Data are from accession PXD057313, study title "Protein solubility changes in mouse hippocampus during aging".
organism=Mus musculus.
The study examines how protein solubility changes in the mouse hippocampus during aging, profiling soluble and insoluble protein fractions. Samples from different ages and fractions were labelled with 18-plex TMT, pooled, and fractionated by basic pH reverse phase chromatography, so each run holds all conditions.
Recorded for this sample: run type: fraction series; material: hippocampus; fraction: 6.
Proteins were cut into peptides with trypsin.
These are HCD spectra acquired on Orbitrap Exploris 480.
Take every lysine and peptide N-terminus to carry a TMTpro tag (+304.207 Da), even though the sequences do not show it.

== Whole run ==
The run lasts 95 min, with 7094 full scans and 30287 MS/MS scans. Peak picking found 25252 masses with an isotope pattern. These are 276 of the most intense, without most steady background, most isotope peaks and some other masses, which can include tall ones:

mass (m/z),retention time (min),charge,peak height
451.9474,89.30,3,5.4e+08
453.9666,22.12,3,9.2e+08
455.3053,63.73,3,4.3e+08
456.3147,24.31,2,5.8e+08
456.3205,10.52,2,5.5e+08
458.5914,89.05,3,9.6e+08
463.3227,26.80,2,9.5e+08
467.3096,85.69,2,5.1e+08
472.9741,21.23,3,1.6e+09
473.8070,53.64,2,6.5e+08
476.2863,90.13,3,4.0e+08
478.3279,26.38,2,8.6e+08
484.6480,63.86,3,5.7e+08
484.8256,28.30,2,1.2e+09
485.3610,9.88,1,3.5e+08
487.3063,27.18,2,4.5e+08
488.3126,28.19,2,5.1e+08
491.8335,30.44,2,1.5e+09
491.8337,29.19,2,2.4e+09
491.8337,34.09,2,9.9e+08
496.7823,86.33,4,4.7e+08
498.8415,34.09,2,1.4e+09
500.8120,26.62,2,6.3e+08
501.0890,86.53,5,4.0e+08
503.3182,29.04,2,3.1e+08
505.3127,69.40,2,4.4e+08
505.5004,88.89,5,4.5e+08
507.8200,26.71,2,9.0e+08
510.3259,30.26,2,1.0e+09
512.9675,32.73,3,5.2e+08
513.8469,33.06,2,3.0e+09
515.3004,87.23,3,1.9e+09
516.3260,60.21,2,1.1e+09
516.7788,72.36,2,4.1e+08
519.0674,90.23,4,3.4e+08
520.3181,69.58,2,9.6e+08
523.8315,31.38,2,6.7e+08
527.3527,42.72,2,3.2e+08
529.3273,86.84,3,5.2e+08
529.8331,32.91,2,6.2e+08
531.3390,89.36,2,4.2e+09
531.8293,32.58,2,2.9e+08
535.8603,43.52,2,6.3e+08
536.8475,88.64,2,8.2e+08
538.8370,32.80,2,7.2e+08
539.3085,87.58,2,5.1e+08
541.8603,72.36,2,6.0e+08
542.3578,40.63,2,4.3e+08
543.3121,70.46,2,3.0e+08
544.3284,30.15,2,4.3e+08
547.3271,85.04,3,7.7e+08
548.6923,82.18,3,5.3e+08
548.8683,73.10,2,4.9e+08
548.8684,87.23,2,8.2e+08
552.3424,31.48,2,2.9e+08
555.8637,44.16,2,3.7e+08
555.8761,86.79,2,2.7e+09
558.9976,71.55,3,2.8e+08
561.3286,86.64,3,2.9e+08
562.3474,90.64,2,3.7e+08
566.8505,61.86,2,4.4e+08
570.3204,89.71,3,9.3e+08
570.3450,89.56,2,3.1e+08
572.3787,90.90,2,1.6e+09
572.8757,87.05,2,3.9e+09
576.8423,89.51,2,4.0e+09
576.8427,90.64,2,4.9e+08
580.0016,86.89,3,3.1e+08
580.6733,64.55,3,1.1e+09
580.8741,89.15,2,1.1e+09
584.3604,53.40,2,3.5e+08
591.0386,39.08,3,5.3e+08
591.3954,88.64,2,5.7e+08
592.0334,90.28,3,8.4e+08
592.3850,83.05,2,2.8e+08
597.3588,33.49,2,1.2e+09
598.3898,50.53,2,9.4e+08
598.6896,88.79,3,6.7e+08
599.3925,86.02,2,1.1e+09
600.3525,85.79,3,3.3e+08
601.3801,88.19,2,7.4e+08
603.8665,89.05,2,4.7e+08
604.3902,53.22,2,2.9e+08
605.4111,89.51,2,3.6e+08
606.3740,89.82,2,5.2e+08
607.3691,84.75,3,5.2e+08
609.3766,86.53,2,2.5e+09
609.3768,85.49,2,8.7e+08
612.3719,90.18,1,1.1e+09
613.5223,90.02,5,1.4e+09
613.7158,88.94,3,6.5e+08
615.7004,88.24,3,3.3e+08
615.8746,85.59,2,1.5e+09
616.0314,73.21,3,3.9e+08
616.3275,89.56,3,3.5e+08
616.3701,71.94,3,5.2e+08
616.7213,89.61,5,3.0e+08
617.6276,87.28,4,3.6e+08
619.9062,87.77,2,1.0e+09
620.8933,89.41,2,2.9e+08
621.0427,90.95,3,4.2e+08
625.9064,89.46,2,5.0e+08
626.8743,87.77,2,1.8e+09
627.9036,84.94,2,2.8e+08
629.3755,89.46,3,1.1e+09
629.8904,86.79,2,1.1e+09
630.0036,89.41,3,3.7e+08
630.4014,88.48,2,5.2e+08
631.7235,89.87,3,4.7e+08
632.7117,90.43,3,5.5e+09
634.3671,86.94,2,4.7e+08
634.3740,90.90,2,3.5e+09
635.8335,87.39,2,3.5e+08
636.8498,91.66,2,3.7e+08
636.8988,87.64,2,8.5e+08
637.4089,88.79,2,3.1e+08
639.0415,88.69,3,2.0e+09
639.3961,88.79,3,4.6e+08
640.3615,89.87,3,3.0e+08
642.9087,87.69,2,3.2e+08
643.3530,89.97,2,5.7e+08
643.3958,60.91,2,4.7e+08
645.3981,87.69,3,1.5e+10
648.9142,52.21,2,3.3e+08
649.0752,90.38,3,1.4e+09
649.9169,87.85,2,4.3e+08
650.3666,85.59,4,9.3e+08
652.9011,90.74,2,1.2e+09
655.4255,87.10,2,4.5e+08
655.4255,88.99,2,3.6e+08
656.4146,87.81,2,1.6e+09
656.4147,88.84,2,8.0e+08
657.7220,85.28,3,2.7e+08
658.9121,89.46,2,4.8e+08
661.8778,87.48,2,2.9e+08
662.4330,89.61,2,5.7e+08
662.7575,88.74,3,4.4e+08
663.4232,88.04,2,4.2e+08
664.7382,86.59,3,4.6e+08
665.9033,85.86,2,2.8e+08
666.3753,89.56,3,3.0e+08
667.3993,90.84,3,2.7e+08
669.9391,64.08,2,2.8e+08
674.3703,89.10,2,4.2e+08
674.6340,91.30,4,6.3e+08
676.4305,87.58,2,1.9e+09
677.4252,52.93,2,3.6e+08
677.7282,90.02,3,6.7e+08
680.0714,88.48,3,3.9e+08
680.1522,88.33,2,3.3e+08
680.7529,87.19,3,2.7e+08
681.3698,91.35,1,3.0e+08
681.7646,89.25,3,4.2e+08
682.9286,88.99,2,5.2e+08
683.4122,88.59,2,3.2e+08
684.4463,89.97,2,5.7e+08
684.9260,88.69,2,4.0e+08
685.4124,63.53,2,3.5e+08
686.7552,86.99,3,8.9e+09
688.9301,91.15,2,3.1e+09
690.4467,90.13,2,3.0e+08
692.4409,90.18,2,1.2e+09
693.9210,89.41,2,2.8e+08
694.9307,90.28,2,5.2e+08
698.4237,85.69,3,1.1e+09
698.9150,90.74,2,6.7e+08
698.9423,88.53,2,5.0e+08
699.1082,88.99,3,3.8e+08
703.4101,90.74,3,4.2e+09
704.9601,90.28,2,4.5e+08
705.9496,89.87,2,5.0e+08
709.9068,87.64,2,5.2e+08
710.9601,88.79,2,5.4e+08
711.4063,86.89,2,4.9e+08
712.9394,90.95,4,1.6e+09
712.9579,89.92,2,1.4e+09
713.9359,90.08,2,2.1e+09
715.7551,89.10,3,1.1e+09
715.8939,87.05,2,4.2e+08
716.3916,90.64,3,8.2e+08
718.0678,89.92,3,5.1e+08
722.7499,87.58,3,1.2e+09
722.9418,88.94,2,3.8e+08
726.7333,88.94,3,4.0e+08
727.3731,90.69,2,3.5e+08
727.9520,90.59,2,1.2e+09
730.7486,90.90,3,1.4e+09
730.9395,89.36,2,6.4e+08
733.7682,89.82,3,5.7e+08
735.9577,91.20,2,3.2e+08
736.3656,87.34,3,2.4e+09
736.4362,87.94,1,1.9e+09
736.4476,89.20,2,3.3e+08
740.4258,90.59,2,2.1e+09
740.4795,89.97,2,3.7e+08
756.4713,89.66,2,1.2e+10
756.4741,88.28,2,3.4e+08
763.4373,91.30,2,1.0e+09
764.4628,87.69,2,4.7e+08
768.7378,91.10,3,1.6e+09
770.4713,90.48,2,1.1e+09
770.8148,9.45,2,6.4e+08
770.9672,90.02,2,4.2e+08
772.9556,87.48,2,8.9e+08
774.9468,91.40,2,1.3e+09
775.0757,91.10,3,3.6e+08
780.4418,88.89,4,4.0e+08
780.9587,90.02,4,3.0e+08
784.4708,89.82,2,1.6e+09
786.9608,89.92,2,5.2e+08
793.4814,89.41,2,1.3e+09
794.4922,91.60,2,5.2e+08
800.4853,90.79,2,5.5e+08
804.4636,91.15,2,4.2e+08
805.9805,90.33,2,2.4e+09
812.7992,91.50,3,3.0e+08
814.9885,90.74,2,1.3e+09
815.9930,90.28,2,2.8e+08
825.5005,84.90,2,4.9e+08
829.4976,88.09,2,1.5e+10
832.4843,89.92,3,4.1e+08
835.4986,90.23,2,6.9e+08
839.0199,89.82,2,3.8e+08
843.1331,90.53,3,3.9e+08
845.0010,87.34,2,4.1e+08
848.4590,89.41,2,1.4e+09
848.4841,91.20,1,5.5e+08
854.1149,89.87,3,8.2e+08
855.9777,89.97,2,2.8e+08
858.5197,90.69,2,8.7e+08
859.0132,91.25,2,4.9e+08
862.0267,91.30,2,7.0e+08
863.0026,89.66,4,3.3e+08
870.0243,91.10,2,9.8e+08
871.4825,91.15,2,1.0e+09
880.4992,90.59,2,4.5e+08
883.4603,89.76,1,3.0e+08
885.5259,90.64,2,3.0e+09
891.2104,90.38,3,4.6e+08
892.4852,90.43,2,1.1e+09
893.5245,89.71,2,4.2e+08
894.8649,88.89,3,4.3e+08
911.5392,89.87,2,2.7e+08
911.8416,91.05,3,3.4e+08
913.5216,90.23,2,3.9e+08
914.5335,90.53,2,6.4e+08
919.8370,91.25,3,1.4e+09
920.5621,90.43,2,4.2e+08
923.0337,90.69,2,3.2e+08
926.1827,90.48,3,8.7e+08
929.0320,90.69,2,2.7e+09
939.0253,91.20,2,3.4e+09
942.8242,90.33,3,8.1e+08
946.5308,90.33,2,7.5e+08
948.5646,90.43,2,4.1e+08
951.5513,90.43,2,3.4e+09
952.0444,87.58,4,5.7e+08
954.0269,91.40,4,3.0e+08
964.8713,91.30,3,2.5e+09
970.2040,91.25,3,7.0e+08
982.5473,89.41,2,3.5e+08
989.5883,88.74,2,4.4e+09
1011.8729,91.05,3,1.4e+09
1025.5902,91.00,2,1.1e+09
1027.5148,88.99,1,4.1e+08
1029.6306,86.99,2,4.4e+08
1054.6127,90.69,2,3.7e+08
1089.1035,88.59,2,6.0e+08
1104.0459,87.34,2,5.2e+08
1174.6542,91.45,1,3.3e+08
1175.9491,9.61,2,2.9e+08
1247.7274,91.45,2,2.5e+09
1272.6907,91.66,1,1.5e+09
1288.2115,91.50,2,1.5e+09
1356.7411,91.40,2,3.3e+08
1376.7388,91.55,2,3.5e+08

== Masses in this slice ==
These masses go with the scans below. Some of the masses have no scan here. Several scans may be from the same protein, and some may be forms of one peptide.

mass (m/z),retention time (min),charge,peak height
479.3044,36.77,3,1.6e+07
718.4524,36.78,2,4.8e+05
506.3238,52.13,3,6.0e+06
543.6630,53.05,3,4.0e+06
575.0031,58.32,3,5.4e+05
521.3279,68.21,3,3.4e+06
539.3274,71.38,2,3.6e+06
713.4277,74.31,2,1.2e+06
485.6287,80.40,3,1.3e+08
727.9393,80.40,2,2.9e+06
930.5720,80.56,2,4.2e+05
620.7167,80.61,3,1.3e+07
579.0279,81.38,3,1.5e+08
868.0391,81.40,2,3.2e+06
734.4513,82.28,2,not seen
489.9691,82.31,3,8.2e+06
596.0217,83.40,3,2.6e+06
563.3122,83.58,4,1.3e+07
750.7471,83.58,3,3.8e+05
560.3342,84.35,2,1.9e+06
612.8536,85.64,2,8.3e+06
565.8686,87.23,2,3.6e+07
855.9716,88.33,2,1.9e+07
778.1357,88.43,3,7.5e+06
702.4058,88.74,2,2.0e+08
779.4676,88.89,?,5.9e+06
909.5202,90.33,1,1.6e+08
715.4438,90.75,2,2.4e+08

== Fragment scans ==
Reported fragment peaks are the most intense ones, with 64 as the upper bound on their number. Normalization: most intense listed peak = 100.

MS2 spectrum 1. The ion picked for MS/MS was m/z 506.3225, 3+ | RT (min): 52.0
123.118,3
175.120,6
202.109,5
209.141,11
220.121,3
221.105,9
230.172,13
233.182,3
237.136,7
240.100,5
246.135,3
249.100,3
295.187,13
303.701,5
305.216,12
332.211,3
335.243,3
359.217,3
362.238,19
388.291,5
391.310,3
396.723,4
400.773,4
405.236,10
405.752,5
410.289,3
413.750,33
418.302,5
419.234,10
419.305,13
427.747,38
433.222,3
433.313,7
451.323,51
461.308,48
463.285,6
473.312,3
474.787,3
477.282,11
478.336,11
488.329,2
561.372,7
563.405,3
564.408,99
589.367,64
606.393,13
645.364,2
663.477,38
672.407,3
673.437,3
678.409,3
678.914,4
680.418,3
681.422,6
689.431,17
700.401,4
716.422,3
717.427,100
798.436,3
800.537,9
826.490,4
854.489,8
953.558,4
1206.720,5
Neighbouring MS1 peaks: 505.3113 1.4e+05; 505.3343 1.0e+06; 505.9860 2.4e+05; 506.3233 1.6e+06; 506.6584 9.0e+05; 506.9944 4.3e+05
Best hit: GVQQHVLK, 99%
Fragment assignments: 451.323 y(1) +K; 564.408 y(2) +L; 663.477 y(3) +V; 800.537 y(4) +H; 400.773 y(4)++; 362.238 b(1) +G; 461.308 b(2) +V; 589.367 b(3) +Q; 717.427 b(4) +Q; 854.489 b(5) +H; 427.747 b(5)++; 953.558 b(6) +V; 477.282 b(6)++; 700.401 b(4)-NH3; 419.234 b(5)-NH3++; 433.313 a(2); 561.372 a(3); 689.431 a(4); 826.490 a(5); 209.141 int HV-CO; 237.136 int HV; 305.216 tag ion

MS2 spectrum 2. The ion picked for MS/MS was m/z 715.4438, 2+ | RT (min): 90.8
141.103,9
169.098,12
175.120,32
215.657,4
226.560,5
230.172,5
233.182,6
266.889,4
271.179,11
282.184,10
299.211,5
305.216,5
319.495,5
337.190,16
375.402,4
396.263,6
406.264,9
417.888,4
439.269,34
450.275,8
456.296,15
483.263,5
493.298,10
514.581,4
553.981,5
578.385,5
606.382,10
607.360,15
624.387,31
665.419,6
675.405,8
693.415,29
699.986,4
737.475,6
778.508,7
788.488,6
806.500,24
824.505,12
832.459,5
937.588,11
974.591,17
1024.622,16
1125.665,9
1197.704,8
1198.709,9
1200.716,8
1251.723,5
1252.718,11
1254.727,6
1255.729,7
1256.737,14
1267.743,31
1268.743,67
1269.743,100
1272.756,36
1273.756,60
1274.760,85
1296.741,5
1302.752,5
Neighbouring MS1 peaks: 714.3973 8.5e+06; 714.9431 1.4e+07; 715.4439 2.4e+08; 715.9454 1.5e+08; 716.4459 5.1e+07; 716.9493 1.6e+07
Best hit: TSLSLPAPAIR, 99%
Fragment assignments: 175.120 y(1) +R; 456.296 y(4) +PAI; 624.387 y(6) +PA; 737.475 y(7) +L; 824.505 y(8) +S; 937.588 y(9) +L; 1024.622 y(10) +S; 406.264 b(1) +T; 493.298 b(2) +S; 606.382 b(3) +L; 693.415 b(4) +S; 806.500 b(5) +L; 974.591 b(7) +PA; 271.179 y(2)-NH3; 439.269 y(4)-NH3; 607.360 y(6)-NH3; 675.405 b(4)-H2O; 788.488 b(5)-H2O; 578.385 a(3); 665.419 a(4); 778.508 a(5); 282.184 int LPA; 337.190 int PAPA; 450.275 int PAPAI; 305.216 tag ion

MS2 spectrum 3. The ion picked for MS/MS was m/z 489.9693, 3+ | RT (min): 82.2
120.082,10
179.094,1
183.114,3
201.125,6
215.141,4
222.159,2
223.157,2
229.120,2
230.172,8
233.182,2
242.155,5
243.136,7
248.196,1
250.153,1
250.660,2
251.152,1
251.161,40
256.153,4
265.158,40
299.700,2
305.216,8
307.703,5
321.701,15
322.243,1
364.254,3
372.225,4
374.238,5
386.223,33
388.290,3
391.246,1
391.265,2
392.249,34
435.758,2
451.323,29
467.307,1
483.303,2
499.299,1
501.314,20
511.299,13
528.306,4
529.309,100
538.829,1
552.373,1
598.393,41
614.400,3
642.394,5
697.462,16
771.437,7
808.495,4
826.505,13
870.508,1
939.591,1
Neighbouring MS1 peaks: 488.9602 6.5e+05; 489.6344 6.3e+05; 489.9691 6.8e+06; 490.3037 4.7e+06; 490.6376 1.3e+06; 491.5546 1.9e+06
Best hit: SHIEVFK, 99%
Fragment assignments: 451.323 y(1) +K; 598.393 y(2) +F; 299.700 y(2)++; 697.462 y(3) +V; 826.505 y(4) +E; 939.591 y(5) +I; 538.829 y(6)++ +H; 392.249 b(1) +S; 529.309 b(2) +H; 265.158 b(2)++; 642.394 b(3) +I; 321.701 b(3)++; 771.437 b(4) +E; 386.223 b(4)++; 870.508 b(5) +V; 435.758 b(5)++; 808.495 y(4)-H2O; 511.299 b(2)-H2O; 256.153 b(2)-H2O++; 364.254 a(1); 501.314 a(2); 614.400 a(3); 201.125 int EV-CO; 215.141 int IE-CO; 223.157 int HI-CO; 229.120 int EV; 243.136 int IE; 251.152 int HI; 120.082 imm(F); 305.216 tag ion

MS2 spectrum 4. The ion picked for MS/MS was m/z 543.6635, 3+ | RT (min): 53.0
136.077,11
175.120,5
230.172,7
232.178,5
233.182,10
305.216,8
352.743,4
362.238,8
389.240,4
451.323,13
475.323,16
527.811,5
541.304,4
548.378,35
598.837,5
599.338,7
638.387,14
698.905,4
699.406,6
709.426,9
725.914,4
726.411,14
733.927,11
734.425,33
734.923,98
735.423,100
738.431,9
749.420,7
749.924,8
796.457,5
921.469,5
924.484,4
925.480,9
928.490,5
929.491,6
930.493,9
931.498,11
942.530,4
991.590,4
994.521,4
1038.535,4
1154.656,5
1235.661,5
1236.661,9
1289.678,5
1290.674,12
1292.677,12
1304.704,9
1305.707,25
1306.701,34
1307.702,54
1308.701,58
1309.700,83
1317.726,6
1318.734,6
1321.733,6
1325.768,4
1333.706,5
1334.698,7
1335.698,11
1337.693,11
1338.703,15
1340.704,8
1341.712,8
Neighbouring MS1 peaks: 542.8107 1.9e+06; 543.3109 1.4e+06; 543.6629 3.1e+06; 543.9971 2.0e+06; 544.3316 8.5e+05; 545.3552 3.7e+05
Best hit: GIYASERPK, 90%
Fragment assignments: 451.323 y(1) +K; 548.378 y(2) +P; 352.743 y(3)++ +R; 991.590 y(6) +ASE; 1154.656 y(7) +Y; 362.238 b(1) +G; 475.323 b(2) +I; 638.387 b(3) +Y; 709.426 b(4) +A; 796.457 b(5) +S; 541.304 b(7)++ +ER; 136.077 imm(Y); 305.216 tag ion

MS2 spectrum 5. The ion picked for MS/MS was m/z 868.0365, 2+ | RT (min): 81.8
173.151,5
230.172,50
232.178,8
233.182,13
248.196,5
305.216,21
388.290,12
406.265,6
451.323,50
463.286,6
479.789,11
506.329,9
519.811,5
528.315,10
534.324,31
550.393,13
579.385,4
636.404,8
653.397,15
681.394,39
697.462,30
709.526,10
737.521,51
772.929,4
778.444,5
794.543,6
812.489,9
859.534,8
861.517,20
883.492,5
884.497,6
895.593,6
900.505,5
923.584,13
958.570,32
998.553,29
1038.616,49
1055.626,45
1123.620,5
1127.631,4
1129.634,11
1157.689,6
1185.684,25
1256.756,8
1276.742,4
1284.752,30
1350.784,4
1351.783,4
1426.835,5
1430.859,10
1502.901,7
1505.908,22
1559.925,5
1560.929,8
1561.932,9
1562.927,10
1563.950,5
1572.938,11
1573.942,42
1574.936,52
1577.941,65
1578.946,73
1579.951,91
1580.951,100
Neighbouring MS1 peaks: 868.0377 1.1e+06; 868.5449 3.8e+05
Best hit: KGEDFVK, 99%
Fragment assignments: 451.323 y(1) +K; 550.393 y(2) +V; 697.462 y(3) +F; 812.489 y(4) +D; 998.553 y(6) +GE; 737.521 b(1) +K; 794.543 b(2) +G; 923.584 b(3) +E; 1038.616 b(4) +D; 519.811 b(4)++; 1185.684 b(5) +F; 1284.752 b(6) +V; 709.526 a(1); 895.593 a(3); 1157.689 a(5); 1256.756 a(6); 305.216 tag ion

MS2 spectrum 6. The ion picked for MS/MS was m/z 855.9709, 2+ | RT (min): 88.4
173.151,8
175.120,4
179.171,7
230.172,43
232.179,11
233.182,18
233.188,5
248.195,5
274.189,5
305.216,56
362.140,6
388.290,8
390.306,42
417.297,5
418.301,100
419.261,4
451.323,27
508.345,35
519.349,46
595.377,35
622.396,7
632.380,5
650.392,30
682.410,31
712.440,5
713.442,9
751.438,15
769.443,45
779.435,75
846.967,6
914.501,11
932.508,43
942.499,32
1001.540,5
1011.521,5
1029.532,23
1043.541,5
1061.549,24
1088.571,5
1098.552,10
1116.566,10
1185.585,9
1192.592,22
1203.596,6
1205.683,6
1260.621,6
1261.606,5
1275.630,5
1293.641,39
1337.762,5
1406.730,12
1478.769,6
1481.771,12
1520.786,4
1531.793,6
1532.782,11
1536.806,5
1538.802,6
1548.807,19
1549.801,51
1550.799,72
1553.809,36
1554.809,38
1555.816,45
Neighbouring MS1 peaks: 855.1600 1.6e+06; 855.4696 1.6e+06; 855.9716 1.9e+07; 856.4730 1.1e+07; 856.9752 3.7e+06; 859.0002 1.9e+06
Best hit: ITMEYSSSGK, 99%
Fragment assignments: 451.323 y(1) +K; 508.345 y(2) +G; 595.377 y(3) +S; 682.410 y(4) +S; 769.443 y(5) +S; 932.508 y(6) +Y; 1061.549 y(7) +E; 1192.592 y(8) +M; 1293.641 y(9) +T; 418.301 b(1) +I; 519.349 b(2) +T; 650.392 b(3) +M; 779.435 b(4) +E; 942.499 b(5) +Y; 1029.532 b(6) +S; 1116.566 b(7) +S; 1203.596 b(8) +S; 1260.621 b(9) +G; 751.438 y(5)-H2O; 914.501 y(6)-H2O; 1043.541 y(7)-H2O; 1275.630 y(9)-H2O; 632.380 b(3)-H2O; 1011.521 b(6)-H2O; 1098.552 b(7)-H2O; 1185.585 b(8)-H2O; 390.306 a(1); 622.396 a(3); 1001.540 a(6); 1088.571 a(7); 846.967 parent-H2O++; 362.140 int TME; 305.216 tag ion

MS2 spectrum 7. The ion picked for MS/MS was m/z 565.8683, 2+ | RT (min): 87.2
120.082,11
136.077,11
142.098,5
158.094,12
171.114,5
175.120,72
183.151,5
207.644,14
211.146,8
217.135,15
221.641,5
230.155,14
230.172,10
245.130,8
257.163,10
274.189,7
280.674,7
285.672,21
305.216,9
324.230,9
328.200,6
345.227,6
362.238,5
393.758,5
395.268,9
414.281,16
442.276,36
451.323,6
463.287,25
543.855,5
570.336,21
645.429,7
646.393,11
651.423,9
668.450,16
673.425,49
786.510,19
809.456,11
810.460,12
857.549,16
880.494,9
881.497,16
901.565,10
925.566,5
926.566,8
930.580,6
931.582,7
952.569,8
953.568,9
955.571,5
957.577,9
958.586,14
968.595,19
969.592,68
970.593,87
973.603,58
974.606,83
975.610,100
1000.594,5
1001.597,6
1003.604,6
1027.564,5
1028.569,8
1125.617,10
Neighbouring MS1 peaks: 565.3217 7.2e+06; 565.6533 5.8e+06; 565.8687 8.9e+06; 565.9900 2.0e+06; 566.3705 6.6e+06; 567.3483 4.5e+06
Best hit: GTPLLAVR, 99%
Fragment assignments: 175.120 y(1) +R; 274.189 y(2) +V; 345.227 y(3) +A; 668.450 y(6) +PLL; 362.238 b(1) +G; 463.287 b(2) +T; 673.425 b(4) +PL; 786.510 b(5) +L; 857.549 b(6) +A; 158.094 y(1)-NH3; 257.163 y(2)-NH3; 328.200 y(3)-NH3; 651.423 y(6)-NH3; 645.429 a(4); 324.230 int PLL; 395.268 int PLLA; 305.216 tag ion

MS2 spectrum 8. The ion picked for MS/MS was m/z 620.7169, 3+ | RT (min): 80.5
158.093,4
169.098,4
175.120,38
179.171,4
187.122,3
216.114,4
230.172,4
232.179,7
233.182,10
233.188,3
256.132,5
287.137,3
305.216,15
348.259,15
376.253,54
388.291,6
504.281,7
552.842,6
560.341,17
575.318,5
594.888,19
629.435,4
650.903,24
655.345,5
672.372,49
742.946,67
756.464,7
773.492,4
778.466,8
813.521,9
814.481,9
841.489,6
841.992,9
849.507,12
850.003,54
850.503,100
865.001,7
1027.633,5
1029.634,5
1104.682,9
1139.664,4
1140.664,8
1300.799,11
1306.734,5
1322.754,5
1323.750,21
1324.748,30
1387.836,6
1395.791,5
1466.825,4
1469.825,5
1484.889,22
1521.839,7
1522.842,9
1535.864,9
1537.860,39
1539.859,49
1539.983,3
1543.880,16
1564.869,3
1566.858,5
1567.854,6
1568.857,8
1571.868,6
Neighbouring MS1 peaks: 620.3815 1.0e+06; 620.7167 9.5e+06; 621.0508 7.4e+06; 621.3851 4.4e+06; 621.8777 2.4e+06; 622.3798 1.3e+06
Best hit: APSPVKPASLER, 99%
Fragment assignments: 175.120 y(1) +R; 504.281 y(4) +SLE; 575.318 y(5) +A; 672.372 y(6) +P; 1104.682 y(7) +K; 552.842 y(7)++; 1300.799 y(9) +PV; 650.903 y(9)++; 1387.836 y(10) +S; 1484.889 y(11) +P; 742.946 y(11)++; 376.253 b(1) +A; 560.341 b(3) +PS; 756.464 b(5) +PV; 594.888 b(6)++ +K; 158.093 y(1)-NH3; 287.137 y(2)-NH3; 655.345 y(6)-NH3; 348.259 a(1); 169.098 int PA; 256.132 int PAS; 629.435 int PVK; 813.521 int PSPVK; 305.216 tag ion

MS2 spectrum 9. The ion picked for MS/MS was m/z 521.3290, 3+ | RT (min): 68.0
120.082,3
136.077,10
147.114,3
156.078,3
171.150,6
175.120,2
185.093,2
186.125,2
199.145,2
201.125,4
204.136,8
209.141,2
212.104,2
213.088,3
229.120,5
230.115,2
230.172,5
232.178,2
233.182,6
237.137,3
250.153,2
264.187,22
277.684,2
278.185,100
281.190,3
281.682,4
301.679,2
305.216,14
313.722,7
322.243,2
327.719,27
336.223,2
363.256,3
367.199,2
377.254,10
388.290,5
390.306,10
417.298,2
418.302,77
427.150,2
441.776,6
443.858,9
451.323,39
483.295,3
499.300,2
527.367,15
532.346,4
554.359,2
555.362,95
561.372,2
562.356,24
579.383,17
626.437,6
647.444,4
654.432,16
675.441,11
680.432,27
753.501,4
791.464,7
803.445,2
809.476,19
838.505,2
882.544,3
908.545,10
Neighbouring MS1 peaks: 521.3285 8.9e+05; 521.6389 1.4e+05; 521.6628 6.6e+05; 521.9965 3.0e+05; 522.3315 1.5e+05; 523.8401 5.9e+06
Best hit: LHVVETQK, 99%
Fragment assignments: 451.323 y(1) +K; 579.383 y(2) +Q; 680.432 y(3) +T; 809.476 y(4) +E; 908.545 y(5) +V; 418.302 b(1) +L; 555.362 b(2) +H; 278.185 b(2)++; 654.432 b(3) +V; 327.719 b(3)++; 753.501 b(4) +V; 377.254 b(4)++; 882.544 b(5) +E; 441.776 b(5)++; 561.372 y(2)-H2O; 562.356 y(2)-NH3; 281.682 y(2)-NH3++; 791.464 y(4)-H2O; 483.295 b(6)-H2O++; 390.306 a(1); 527.367 a(2); 626.437 a(3); 171.150 int VV-CO; 199.145 int VV; 201.125 int VE-CO; 209.141 int HV-CO; 212.104 int TQ-H2O; 229.120 int VE; 230.115 int TQ; 237.137 int HV; 305.216 tag ion

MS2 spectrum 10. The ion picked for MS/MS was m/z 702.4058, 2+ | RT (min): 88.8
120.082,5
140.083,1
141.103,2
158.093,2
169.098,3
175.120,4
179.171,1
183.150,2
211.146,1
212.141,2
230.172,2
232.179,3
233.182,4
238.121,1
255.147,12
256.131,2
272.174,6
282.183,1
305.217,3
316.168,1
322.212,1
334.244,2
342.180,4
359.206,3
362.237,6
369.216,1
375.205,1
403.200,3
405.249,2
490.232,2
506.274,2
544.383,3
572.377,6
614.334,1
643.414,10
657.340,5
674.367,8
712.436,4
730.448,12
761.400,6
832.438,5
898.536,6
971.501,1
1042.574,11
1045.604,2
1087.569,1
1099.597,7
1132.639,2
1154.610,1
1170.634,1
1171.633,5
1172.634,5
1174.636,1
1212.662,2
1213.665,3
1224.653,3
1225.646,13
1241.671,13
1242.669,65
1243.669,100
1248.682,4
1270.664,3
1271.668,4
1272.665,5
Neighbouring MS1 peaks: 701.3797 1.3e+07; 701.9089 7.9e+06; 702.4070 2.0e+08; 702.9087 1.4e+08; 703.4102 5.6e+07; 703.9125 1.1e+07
Best hit: GPLASPAFSPR, 99%
Fragment assignments: 175.120 y(1) +R; 272.174 y(2) +P; 359.206 y(3) +S; 506.274 y(4) +F; 674.367 y(6) +PA; 761.400 y(7) +S; 832.438 y(8) +A; 1042.574 y(10) +PL; 362.237 b(1) +G; 572.377 b(3) +PL; 643.414 b(4) +A; 730.448 b(5) +S; 898.536 b(7) +PA; 1045.604 b(8) +F; 1132.639 b(9) +S; 158.093 y(1)-NH3; 255.147 y(2)-NH3; 342.180 y(3)-NH3; 657.340 y(6)-NH3; 712.436 b(5)-H2O; 334.244 a(1); 544.383 a(3); 238.121 int ASP-H2O; 256.131 int ASP; 282.183 int PLA; 316.168 int PAF; 369.216 int PLAS; 403.200 int SPAF; 120.082 imm(F); 305.217 tag ion

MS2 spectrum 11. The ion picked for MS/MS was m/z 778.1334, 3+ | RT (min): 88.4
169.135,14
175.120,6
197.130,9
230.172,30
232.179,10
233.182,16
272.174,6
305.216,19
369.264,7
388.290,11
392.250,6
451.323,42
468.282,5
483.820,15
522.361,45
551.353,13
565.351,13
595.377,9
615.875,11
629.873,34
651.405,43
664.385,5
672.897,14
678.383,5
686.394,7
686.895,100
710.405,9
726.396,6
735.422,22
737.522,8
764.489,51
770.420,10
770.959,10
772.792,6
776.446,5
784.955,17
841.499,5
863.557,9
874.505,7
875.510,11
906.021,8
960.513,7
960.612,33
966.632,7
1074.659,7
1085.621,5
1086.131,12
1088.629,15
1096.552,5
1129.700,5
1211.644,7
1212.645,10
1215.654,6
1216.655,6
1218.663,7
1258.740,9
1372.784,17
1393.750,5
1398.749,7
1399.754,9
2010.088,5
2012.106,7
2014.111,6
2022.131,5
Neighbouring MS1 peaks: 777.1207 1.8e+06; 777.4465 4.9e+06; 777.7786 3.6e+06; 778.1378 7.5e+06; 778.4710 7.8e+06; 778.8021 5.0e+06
Best hit: KTQYENPVLEAK, 99%
Fragment assignments: 451.323 y(1) +K; 522.361 y(2) +A; 651.405 y(3) +E; 764.489 y(4) +L; 863.557 y(5) +V; 960.612 y(6) +P; 1074.659 y(7) +N; 737.522 b(1) +K; 369.264 b(1)++; 966.632 b(3) +TQ; 483.820 b(3)++; 1129.700 b(4) +Y; 565.351 b(4)++; 1258.740 b(5) +E; 629.873 b(5)++; 1372.784 b(6) +N; 686.895 b(6)++; 735.422 b(7)++ +P; 784.955 b(8)++ +V; 841.499 b(9)++ +L; 906.021 b(10)++ +E; 678.383 b(6)-NH3++; 776.446 b(8)-NH3++; 169.135 int PV-CO; 197.130 int PV; 305.216 tag ion

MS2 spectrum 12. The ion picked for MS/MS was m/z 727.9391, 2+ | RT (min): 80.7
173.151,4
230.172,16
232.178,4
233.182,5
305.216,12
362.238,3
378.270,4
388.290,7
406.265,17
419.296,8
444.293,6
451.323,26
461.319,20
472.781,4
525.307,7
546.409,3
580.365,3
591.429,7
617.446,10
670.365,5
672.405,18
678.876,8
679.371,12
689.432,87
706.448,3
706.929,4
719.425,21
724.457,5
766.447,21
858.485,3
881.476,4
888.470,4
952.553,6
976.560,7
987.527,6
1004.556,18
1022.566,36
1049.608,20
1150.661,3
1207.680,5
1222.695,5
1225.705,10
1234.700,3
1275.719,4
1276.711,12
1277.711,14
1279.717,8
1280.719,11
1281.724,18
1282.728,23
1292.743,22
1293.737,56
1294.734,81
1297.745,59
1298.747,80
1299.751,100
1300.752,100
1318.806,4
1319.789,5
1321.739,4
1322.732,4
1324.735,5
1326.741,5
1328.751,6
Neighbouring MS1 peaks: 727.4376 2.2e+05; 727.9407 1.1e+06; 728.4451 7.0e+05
Best hit: TPPMSSVK, 90%
Fragment assignments: 451.323 y(1) +K; 724.457 y(4) +SSV; 952.553 y(6) +PM; 1049.608 y(7) +P; 525.307 y(7)++; 406.265 b(1) +T; 1004.556 b(7); 706.448 y(4)-H2O; 378.270 a(1); 976.560 a(7); 719.425 parent-NH3++; 305.216 tag ion

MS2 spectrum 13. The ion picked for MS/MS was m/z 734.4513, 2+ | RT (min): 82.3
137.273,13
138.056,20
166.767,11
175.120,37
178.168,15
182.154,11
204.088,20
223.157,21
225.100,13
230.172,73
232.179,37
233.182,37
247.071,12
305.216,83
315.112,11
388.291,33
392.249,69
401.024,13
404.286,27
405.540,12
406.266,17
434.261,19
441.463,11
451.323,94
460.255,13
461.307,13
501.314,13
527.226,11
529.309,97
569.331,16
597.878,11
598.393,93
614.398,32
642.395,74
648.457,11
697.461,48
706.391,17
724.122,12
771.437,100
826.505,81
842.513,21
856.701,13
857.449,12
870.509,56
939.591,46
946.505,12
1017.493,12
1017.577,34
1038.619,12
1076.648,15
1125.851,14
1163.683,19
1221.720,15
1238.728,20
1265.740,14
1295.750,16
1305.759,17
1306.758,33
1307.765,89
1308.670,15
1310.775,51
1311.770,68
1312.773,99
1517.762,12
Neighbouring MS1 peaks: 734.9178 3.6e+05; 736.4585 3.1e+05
The same neutral mass as scan 3, at another charge and at about the same time. Shared peaks include that scan's b(3), b(4), b(5), y(1), y(2), y(3), y(4) and y(5).
Best hit: SHIEVFK, 99%
Fragment assignments: 451.323 y(1) +K; 598.393 y(2) +F; 697.461 y(3) +V; 826.505 y(4) +E; 939.591 y(5) +I; 1076.648 y(6) +H; 392.249 b(1) +S; 529.309 b(2) +H; 642.395 b(3) +I; 771.437 b(4) +E; 870.509 b(5) +V; 1017.577 b(6) +F; 501.314 a(2); 614.398 a(3); 842.513 a(5); 305.216 tag ion

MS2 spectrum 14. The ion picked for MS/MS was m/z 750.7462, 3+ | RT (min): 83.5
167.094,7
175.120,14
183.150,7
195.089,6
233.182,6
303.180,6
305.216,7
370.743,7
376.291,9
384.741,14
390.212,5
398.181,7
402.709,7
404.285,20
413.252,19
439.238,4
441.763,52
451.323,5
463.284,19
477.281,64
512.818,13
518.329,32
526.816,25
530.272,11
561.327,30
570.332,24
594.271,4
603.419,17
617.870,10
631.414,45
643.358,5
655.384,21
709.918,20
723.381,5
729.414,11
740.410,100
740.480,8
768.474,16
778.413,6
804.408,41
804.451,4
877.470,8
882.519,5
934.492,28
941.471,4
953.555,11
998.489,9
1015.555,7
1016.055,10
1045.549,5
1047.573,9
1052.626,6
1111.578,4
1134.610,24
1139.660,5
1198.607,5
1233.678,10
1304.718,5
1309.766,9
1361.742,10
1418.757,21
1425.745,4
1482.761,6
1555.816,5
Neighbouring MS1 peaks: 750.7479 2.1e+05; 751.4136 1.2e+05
Best hit: VNIHGGAVSLGHPIGM[Oxidation]SGAR, 99%
Fragment assignments: 175.120 y(1) +R; 303.180 y(3) +GA; 390.212 y(4) +S; 594.271 y(6) +GM[Oxidation]; 804.408 y(8) +PI; 402.709 y(8)++; 941.471 y(9) +H; 998.489 y(10) +G; 1111.578 y(11) +L; 1198.607 y(12) +S; 1425.745 y(15) +GAV; 1482.761 y(16) +G; 404.285 b(1) +V; 518.329 b(2) +N; 631.414 b(3) +I; 768.474 b(4) +H; 384.741 b(4)++; 413.252 b(5)++ +G; 882.519 b(6) +G; 441.763 b(6)++; 953.555 b(7) +A; 477.281 b(7)++; 1052.626 b(8) +V; 526.816 b(8)++; 1139.660 b(9) +S; 570.332 b(9)++; 1309.766 b(11) +LG; 655.384 b(11)++; 530.272 y(6)-CH4SO; 643.358 y(7)-CH4SO; 740.410 y(8)-CH4SO; 877.470 y(9)-CH4SO; 934.492 y(10)-CH4SO; 1047.573 y(11)-CH4SO; 1134.610 y(12)-CH4SO; 1233.678 y(13)-CH4SO; 1304.718 y(14)-CH4SO; 1361.742 y(15)-CH4SO; 1418.757 y(16)-CH4SO; 1555.816 y(17)-CH4SO; 561.327 b(9)-H2O++; 617.870 b(10)-H2O++; 376.291 a(1); 603.419 a(3); 740.480 a(4); 729.414 parent-CH4SO+++; 167.094 int HG-CO; 195.089 int HG; 305.216 tag ion

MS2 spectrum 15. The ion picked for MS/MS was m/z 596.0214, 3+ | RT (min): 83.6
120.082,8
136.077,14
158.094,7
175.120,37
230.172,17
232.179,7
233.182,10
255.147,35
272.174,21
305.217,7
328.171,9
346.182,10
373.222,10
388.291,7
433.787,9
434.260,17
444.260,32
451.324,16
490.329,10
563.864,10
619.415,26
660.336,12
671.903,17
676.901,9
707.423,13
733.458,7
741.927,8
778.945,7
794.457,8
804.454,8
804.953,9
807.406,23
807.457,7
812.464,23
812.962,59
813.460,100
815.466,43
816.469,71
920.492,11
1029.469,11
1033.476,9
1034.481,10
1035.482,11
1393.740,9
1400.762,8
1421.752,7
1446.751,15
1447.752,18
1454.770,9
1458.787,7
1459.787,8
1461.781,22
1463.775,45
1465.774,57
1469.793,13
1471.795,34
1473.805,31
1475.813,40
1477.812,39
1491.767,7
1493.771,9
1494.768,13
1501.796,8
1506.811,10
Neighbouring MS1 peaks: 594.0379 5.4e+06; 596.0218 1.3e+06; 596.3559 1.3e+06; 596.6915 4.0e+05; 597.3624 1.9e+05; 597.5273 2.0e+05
Best hit: EKIFSEATPR, 99%
Fragment assignments: 175.120 y(1) +R; 272.174 y(2) +P; 373.222 y(3) +T; 444.260 y(4) +A; 660.336 y(6) +SE; 807.406 y(7) +F; 920.492 y(8) +I; 676.901 y(9)++ +K; 434.260 b(1) +E; 433.787 b(2)++ +K; 490.329 b(3)++ +I; 563.864 b(4)++ +F; 671.903 b(6)++ +SE; 707.423 b(7)++ +A; 158.094 y(1)-NH3; 255.147 y(2)-NH3; 120.082 imm(F); 305.217 tag ion

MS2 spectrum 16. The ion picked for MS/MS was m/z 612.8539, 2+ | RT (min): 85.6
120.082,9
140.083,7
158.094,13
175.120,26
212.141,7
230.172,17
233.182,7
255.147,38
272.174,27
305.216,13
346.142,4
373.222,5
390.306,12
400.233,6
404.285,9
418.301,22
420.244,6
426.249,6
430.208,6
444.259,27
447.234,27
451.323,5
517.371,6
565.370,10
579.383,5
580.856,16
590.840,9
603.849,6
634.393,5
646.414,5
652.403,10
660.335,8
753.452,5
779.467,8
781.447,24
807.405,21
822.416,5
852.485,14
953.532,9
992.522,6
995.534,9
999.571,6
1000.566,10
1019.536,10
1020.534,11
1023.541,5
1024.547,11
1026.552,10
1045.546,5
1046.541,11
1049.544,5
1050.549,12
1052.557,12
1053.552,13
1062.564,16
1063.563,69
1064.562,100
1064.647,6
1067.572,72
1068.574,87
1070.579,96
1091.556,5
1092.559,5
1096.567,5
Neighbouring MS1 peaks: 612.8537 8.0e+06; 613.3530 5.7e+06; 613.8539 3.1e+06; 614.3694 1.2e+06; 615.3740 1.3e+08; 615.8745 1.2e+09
Relative to scan 15, this peptide measures about 561.35 Da lighter. The peaks in common include scan 15's y(1), y(2), y(3), y(4), y(6) and y(7).
Best hit: IFSEATPR, 99%
Fragment assignments: 175.120 y(1) +R; 272.174 y(2) +P; 373.222 y(3) +T; 444.259 y(4) +A; 660.335 y(6) +SE; 807.405 y(7) +F; 418.301 b(1) +I; 565.370 b(2) +F; 652.403 b(3) +S; 781.447 b(4) +E; 852.485 b(5) +A; 953.532 b(6) +T; 158.094 y(1)-NH3; 255.147 y(2)-NH3; 426.249 y(4)-H2O; 634.393 b(3)-H2O; 390.306 a(1); 753.452 a(4); 603.849 parent-H2O++; 120.082 imm(F); 305.216 tag ion

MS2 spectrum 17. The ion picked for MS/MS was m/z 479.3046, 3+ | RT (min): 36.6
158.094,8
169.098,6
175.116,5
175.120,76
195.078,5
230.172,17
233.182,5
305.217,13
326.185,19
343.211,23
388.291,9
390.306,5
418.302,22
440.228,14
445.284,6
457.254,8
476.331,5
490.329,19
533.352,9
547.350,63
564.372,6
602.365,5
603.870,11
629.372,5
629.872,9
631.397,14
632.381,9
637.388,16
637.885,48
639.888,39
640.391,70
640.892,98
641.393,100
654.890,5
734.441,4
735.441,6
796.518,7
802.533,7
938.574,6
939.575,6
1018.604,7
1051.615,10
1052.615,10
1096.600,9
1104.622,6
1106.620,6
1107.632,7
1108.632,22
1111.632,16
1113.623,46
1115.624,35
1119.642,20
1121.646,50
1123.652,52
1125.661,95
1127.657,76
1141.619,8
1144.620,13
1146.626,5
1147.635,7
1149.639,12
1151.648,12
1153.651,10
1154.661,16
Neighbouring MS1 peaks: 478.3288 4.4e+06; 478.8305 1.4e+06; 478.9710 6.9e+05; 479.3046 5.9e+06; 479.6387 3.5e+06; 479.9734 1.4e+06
Best hit: IEKNPAR, 99%
Fragment assignments: 175.120 y(1) +R; 343.211 y(3) +PA; 457.254 y(4) +N; 445.284 y(5)++ +K; 1018.604 y(6) +E; 418.302 b(1) +I; 547.350 b(2) +E; 490.329 b(3)++ +K; 631.397 b(6)++ +NPA; 158.094 y(1)-NH3; 326.185 y(3)-NH3; 440.228 y(4)-NH3; 390.306 a(1); 305.217 tag ion

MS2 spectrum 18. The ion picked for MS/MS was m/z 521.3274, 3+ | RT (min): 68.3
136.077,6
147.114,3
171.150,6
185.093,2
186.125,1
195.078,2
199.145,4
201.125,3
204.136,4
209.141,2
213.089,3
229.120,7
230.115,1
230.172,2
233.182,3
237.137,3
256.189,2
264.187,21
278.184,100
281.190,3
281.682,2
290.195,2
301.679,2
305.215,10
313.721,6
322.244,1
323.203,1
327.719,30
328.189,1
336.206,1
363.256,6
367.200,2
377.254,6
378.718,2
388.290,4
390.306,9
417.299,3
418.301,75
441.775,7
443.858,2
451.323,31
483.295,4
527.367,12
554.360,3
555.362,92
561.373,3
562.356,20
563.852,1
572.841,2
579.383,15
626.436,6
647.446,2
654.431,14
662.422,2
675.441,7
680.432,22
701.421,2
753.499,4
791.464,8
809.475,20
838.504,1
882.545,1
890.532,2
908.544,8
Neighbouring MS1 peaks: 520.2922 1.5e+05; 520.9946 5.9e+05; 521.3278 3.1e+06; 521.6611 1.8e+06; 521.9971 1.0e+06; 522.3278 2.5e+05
The same precursor as scan 9 and at about the same time. Recurring here: that scan's b(4)++, b(5), b(5)++, y(1), y(2), y(3), y(4) and y(5).
Best hit: LHVVETQK, 99%
Fragment assignments: 451.323 y(1) +K; 579.383 y(2) +Q; 290.195 y(2)++; 680.432 y(3) +T; 809.475 y(4) +E; 908.544 y(5) +V; 572.841 y(7)++ +HV; 418.301 b(1) +L; 555.362 b(2) +H; 278.184 b(2)++; 654.431 b(3) +V; 327.719 b(3)++; 753.499 b(4) +V; 377.254 b(4)++; 882.545 b(5) +E; 441.775 b(5)++; 561.373 y(2)-H2O; 562.356 y(2)-NH3; 281.682 y(2)-NH3++; 662.422 y(3)-H2O; 791.464 y(4)-H2O; 890.532 y(5)-H2O; 483.295 b(6)-H2O++; 390.306 a(1); 527.367 a(2); 626.436 a(3); 171.150 int VV-CO; 199.145 int VV; 201.125 int VE-CO; 209.141 int HV-CO; 229.120 int VE; 230.115 int TQ; 237.137 int HV; 328.189 int VVE; 336.206 int HVV; 305.215 tag ion

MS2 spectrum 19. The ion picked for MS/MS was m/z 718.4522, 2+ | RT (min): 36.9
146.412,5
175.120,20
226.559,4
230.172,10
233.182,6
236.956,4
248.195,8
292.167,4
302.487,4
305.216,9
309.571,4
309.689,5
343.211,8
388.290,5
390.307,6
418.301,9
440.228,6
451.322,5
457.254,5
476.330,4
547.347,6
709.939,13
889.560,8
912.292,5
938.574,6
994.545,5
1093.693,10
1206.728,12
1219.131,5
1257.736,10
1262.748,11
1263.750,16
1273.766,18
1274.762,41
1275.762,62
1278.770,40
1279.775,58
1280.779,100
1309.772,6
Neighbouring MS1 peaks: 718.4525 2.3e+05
The same neutral mass as scan 17, in a different charge state and at about the same time. The peaks in common include scan 17's b(1), b(2), y(1), y(3) and y(4).
Best hit: IEKNPAR, 98%
Fragment assignments: 175.120 y(1) +R; 343.211 y(3) +PA; 457.254 y(4) +N; 889.560 y(5) +K; 418.301 b(1) +I; 547.347 b(2) +E; 1093.693 b(4) +KN; 440.228 y(4)-NH3; 390.307 a(1); 709.939 parent-NH3++; 305.216 tag ion

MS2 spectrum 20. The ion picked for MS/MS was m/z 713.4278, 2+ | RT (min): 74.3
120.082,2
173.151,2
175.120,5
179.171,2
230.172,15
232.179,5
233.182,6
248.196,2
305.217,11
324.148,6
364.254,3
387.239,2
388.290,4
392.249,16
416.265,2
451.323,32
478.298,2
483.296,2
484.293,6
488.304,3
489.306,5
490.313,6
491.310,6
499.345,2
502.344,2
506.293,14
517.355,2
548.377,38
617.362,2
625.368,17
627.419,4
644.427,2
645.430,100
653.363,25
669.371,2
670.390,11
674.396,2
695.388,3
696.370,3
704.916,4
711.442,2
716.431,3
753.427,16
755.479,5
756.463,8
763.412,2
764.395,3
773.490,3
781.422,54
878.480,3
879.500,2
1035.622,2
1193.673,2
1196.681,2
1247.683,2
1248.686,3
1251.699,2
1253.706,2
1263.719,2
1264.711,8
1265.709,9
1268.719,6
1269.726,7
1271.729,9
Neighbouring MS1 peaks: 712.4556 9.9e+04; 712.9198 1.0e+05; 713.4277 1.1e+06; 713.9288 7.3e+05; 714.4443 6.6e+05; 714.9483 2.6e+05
Best hit: SNFQPPK, 99%
Fragment assignments: 451.323 y(1) +K; 548.377 y(2) +P; 645.430 y(3) +P; 773.490 y(4) +Q; 392.249 b(1) +S; 506.293 b(2) +N; 653.363 b(3) +F; 781.422 b(4) +Q; 878.480 b(5) +P; 627.419 y(3)-H2O; 755.479 y(4)-H2O; 756.463 y(4)-NH3; 763.412 b(4)-H2O; 764.395 b(4)-NH3; 364.254 a(1); 478.298 a(2); 625.368 a(3); 753.427 a(4); 704.916 parent-NH3++; 120.082 imm(F); 305.217 tag ion

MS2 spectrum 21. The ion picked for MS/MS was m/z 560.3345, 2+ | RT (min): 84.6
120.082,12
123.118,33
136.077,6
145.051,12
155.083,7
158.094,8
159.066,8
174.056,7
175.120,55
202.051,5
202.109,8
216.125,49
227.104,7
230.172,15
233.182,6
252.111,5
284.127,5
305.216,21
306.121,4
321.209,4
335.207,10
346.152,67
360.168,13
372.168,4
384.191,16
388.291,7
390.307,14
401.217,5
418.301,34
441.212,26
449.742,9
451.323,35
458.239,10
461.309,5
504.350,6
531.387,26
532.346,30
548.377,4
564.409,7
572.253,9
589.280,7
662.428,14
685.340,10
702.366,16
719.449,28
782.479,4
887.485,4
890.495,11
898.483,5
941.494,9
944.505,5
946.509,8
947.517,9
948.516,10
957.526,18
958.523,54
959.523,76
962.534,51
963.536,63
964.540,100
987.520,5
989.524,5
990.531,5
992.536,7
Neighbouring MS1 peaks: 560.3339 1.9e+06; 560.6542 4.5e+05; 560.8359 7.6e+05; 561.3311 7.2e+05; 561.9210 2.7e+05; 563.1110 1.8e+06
Best hit: ILMGPER, 98%
Fragment assignments: 175.120 y(1) +R; 401.217 y(3) +PE; 458.239 y(4) +G; 589.280 y(5) +M; 702.366 y(6) +L; 418.301 b(1) +I; 531.387 b(2) +L; 662.428 b(3) +M; 719.449 b(4) +G; 158.094 y(1)-NH3; 384.191 y(3)-NH3; 441.212 y(4)-NH3; 572.253 y(5)-NH3; 685.340 y(6)-NH3; 390.307 a(1); 284.127 int GPE; 305.216 tag ion

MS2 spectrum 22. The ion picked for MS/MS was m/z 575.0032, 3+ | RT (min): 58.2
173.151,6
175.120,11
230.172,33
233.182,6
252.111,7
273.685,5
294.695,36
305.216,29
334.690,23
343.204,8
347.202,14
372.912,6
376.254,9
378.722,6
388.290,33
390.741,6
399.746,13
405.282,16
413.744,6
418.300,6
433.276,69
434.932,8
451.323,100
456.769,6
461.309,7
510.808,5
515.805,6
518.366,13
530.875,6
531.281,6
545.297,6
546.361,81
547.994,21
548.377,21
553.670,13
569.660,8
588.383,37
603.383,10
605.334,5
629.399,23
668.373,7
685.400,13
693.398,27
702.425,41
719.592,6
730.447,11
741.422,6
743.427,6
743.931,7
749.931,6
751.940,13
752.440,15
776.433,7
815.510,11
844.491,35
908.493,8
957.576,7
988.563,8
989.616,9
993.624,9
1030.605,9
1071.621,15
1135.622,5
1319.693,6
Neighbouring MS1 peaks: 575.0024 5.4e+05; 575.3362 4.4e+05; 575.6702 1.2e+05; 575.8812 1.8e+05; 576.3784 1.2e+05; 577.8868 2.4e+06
Best hit: QLM[Oxidation]TNLNHK, 99%
Fragment assignments: 451.323 y(1) +K; 588.383 y(2) +H; 294.695 y(2)++; 702.425 y(3) +N; 815.510 y(4) +L; 1030.605 y(6) +TN; 515.805 y(6)++; 433.276 b(1) +Q; 546.361 b(2) +L; 693.398 b(3) +M[Oxidation]; 908.493 b(5) +TN; 1135.622 b(7) +LN; 685.400 y(3)-NH3; 343.204 y(3)-NH3++; 399.746 y(4)-NH3++; 456.769 y(5)-NH3++; 629.399 b(3)-CH4SO; 730.447 b(4)-CH4SO; 776.433 b(4)-H2O; 844.491 b(5)-CH4SO; 957.576 b(6)-CH4SO; 1071.621 b(7)-CH4SO; 405.282 a(1); 518.366 a(2); 553.670 parent-CH4SO+++; 252.111 int NH; 305.216 tag ion

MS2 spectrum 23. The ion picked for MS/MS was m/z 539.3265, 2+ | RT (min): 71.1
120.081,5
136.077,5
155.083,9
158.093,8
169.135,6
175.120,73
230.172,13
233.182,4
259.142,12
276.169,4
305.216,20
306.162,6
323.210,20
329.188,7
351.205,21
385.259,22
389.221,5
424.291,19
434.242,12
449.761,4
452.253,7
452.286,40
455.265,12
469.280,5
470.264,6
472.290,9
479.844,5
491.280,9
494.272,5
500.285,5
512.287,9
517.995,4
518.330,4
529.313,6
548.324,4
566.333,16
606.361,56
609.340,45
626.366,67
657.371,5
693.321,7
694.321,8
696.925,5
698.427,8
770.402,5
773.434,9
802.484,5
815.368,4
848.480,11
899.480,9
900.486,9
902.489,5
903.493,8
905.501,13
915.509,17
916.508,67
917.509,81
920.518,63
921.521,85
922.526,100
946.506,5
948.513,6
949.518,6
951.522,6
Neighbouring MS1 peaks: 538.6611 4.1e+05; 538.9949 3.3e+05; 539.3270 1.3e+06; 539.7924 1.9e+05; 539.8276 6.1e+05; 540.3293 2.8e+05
Best hit: FPGPVTR, 98%
Fragment assignments: 175.120 y(1) +R; 276.169 y(2) +T; 472.290 y(4) +PV; 529.313 y(5) +G; 626.366 y(6) +P; 452.286 b(1) +F; 606.361 b(3) +PG; 802.484 b(5) +PV; 158.093 y(1)-NH3; 259.142 y(2)-NH3; 455.265 y(4)-NH3; 512.287 y(5)-NH3; 609.340 y(6)-NH3; 424.291 a(1); 351.205 int PGPV; 452.253 int PGPVT; 120.081 imm(F); 305.216 tag ion

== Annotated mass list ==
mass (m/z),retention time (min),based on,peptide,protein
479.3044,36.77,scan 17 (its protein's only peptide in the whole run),IEKNPAR,Pspc1 (rests on one peptide)
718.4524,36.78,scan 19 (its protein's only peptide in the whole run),IEKNPAR,Pspc1 (rests on one peptide)
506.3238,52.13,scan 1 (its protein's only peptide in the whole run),GVQQHVLK,Rasa1 (rests on one peptide)
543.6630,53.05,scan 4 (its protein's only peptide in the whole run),GIYASERPK,Dact3 (rests on one peptide)
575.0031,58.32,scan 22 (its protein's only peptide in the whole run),QLM[Oxidation]TNLNHK,Rilpl1 (rests on one peptide)
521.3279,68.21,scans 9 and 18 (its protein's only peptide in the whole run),LHVVETQK,Dixdc1 (rests on one peptide)
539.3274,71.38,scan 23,FPGPVTR,Irgq
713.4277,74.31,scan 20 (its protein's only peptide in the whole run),SNFQPPK,Map4k3 (or a close relative) (rests on one peptide)
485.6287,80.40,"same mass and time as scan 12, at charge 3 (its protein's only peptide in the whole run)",TPPMSSVK,Lrrc4 (rests on one peptide)
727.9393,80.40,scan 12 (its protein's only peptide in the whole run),TPPMSSVK,Lrrc4 (rests on one peptide)
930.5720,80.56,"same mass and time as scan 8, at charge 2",APSPVKPASLER,Shank3
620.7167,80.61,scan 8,APSPVKPASLER,Shank3
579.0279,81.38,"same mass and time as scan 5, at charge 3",KGEDFVK,Mdh2
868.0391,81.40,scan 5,KGEDFVK,Mdh2
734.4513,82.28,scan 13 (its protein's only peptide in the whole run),SHIEVFK,Naga (rests on one peptide)
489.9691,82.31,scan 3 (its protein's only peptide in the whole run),SHIEVFK,Naga (rests on one peptide)
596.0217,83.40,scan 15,EKIFSEATPR,Sirt2
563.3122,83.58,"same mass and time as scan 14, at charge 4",VNIHGGAVSLGHPIGM[Oxidation]SGAR,Acat1
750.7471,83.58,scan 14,VNIHGGAVSLGHPIGM[Oxidation]SGAR,Acat1
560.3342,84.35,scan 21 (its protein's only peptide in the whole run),ILMGPER,Yme1l1 (rests on one peptide)
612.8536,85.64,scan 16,IFSEATPR,Sirt2
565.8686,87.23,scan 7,GTPLLAVR,Irgq
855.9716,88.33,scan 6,ITMEYSSSGK,Grsf1
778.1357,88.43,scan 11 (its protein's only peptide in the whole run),KTQYENPVLEAK,Magi1 (rests on one peptide)
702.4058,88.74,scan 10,GPLASPAFSPR,Shank3
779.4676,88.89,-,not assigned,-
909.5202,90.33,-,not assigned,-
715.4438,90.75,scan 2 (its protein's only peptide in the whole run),TSLSLPAPAIR,Plpp3 (rests on one peptide)

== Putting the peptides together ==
- Scans 7 and 23: 2 peptides of Immunity-related GTPase family Q protein (Irgq, Q8VIM9). These scans cover residues 107-114 and 507-513 of its 583 residues.
- Scans 8 and 10: 2 peptides of SH3 and multiple ankyrin repeat domains protein 3 (Shank3, Q4ACU6). These scans cover residues 1155-1165 and 1575-1586 of its 1730 residues.
- Scans 15 and 16: 2 peptides of NAD-dependent protein deacetylase sirtuin-2 (Sirt2, Q8VDQ8). These scans cover residues 211-220 of its 389 residues.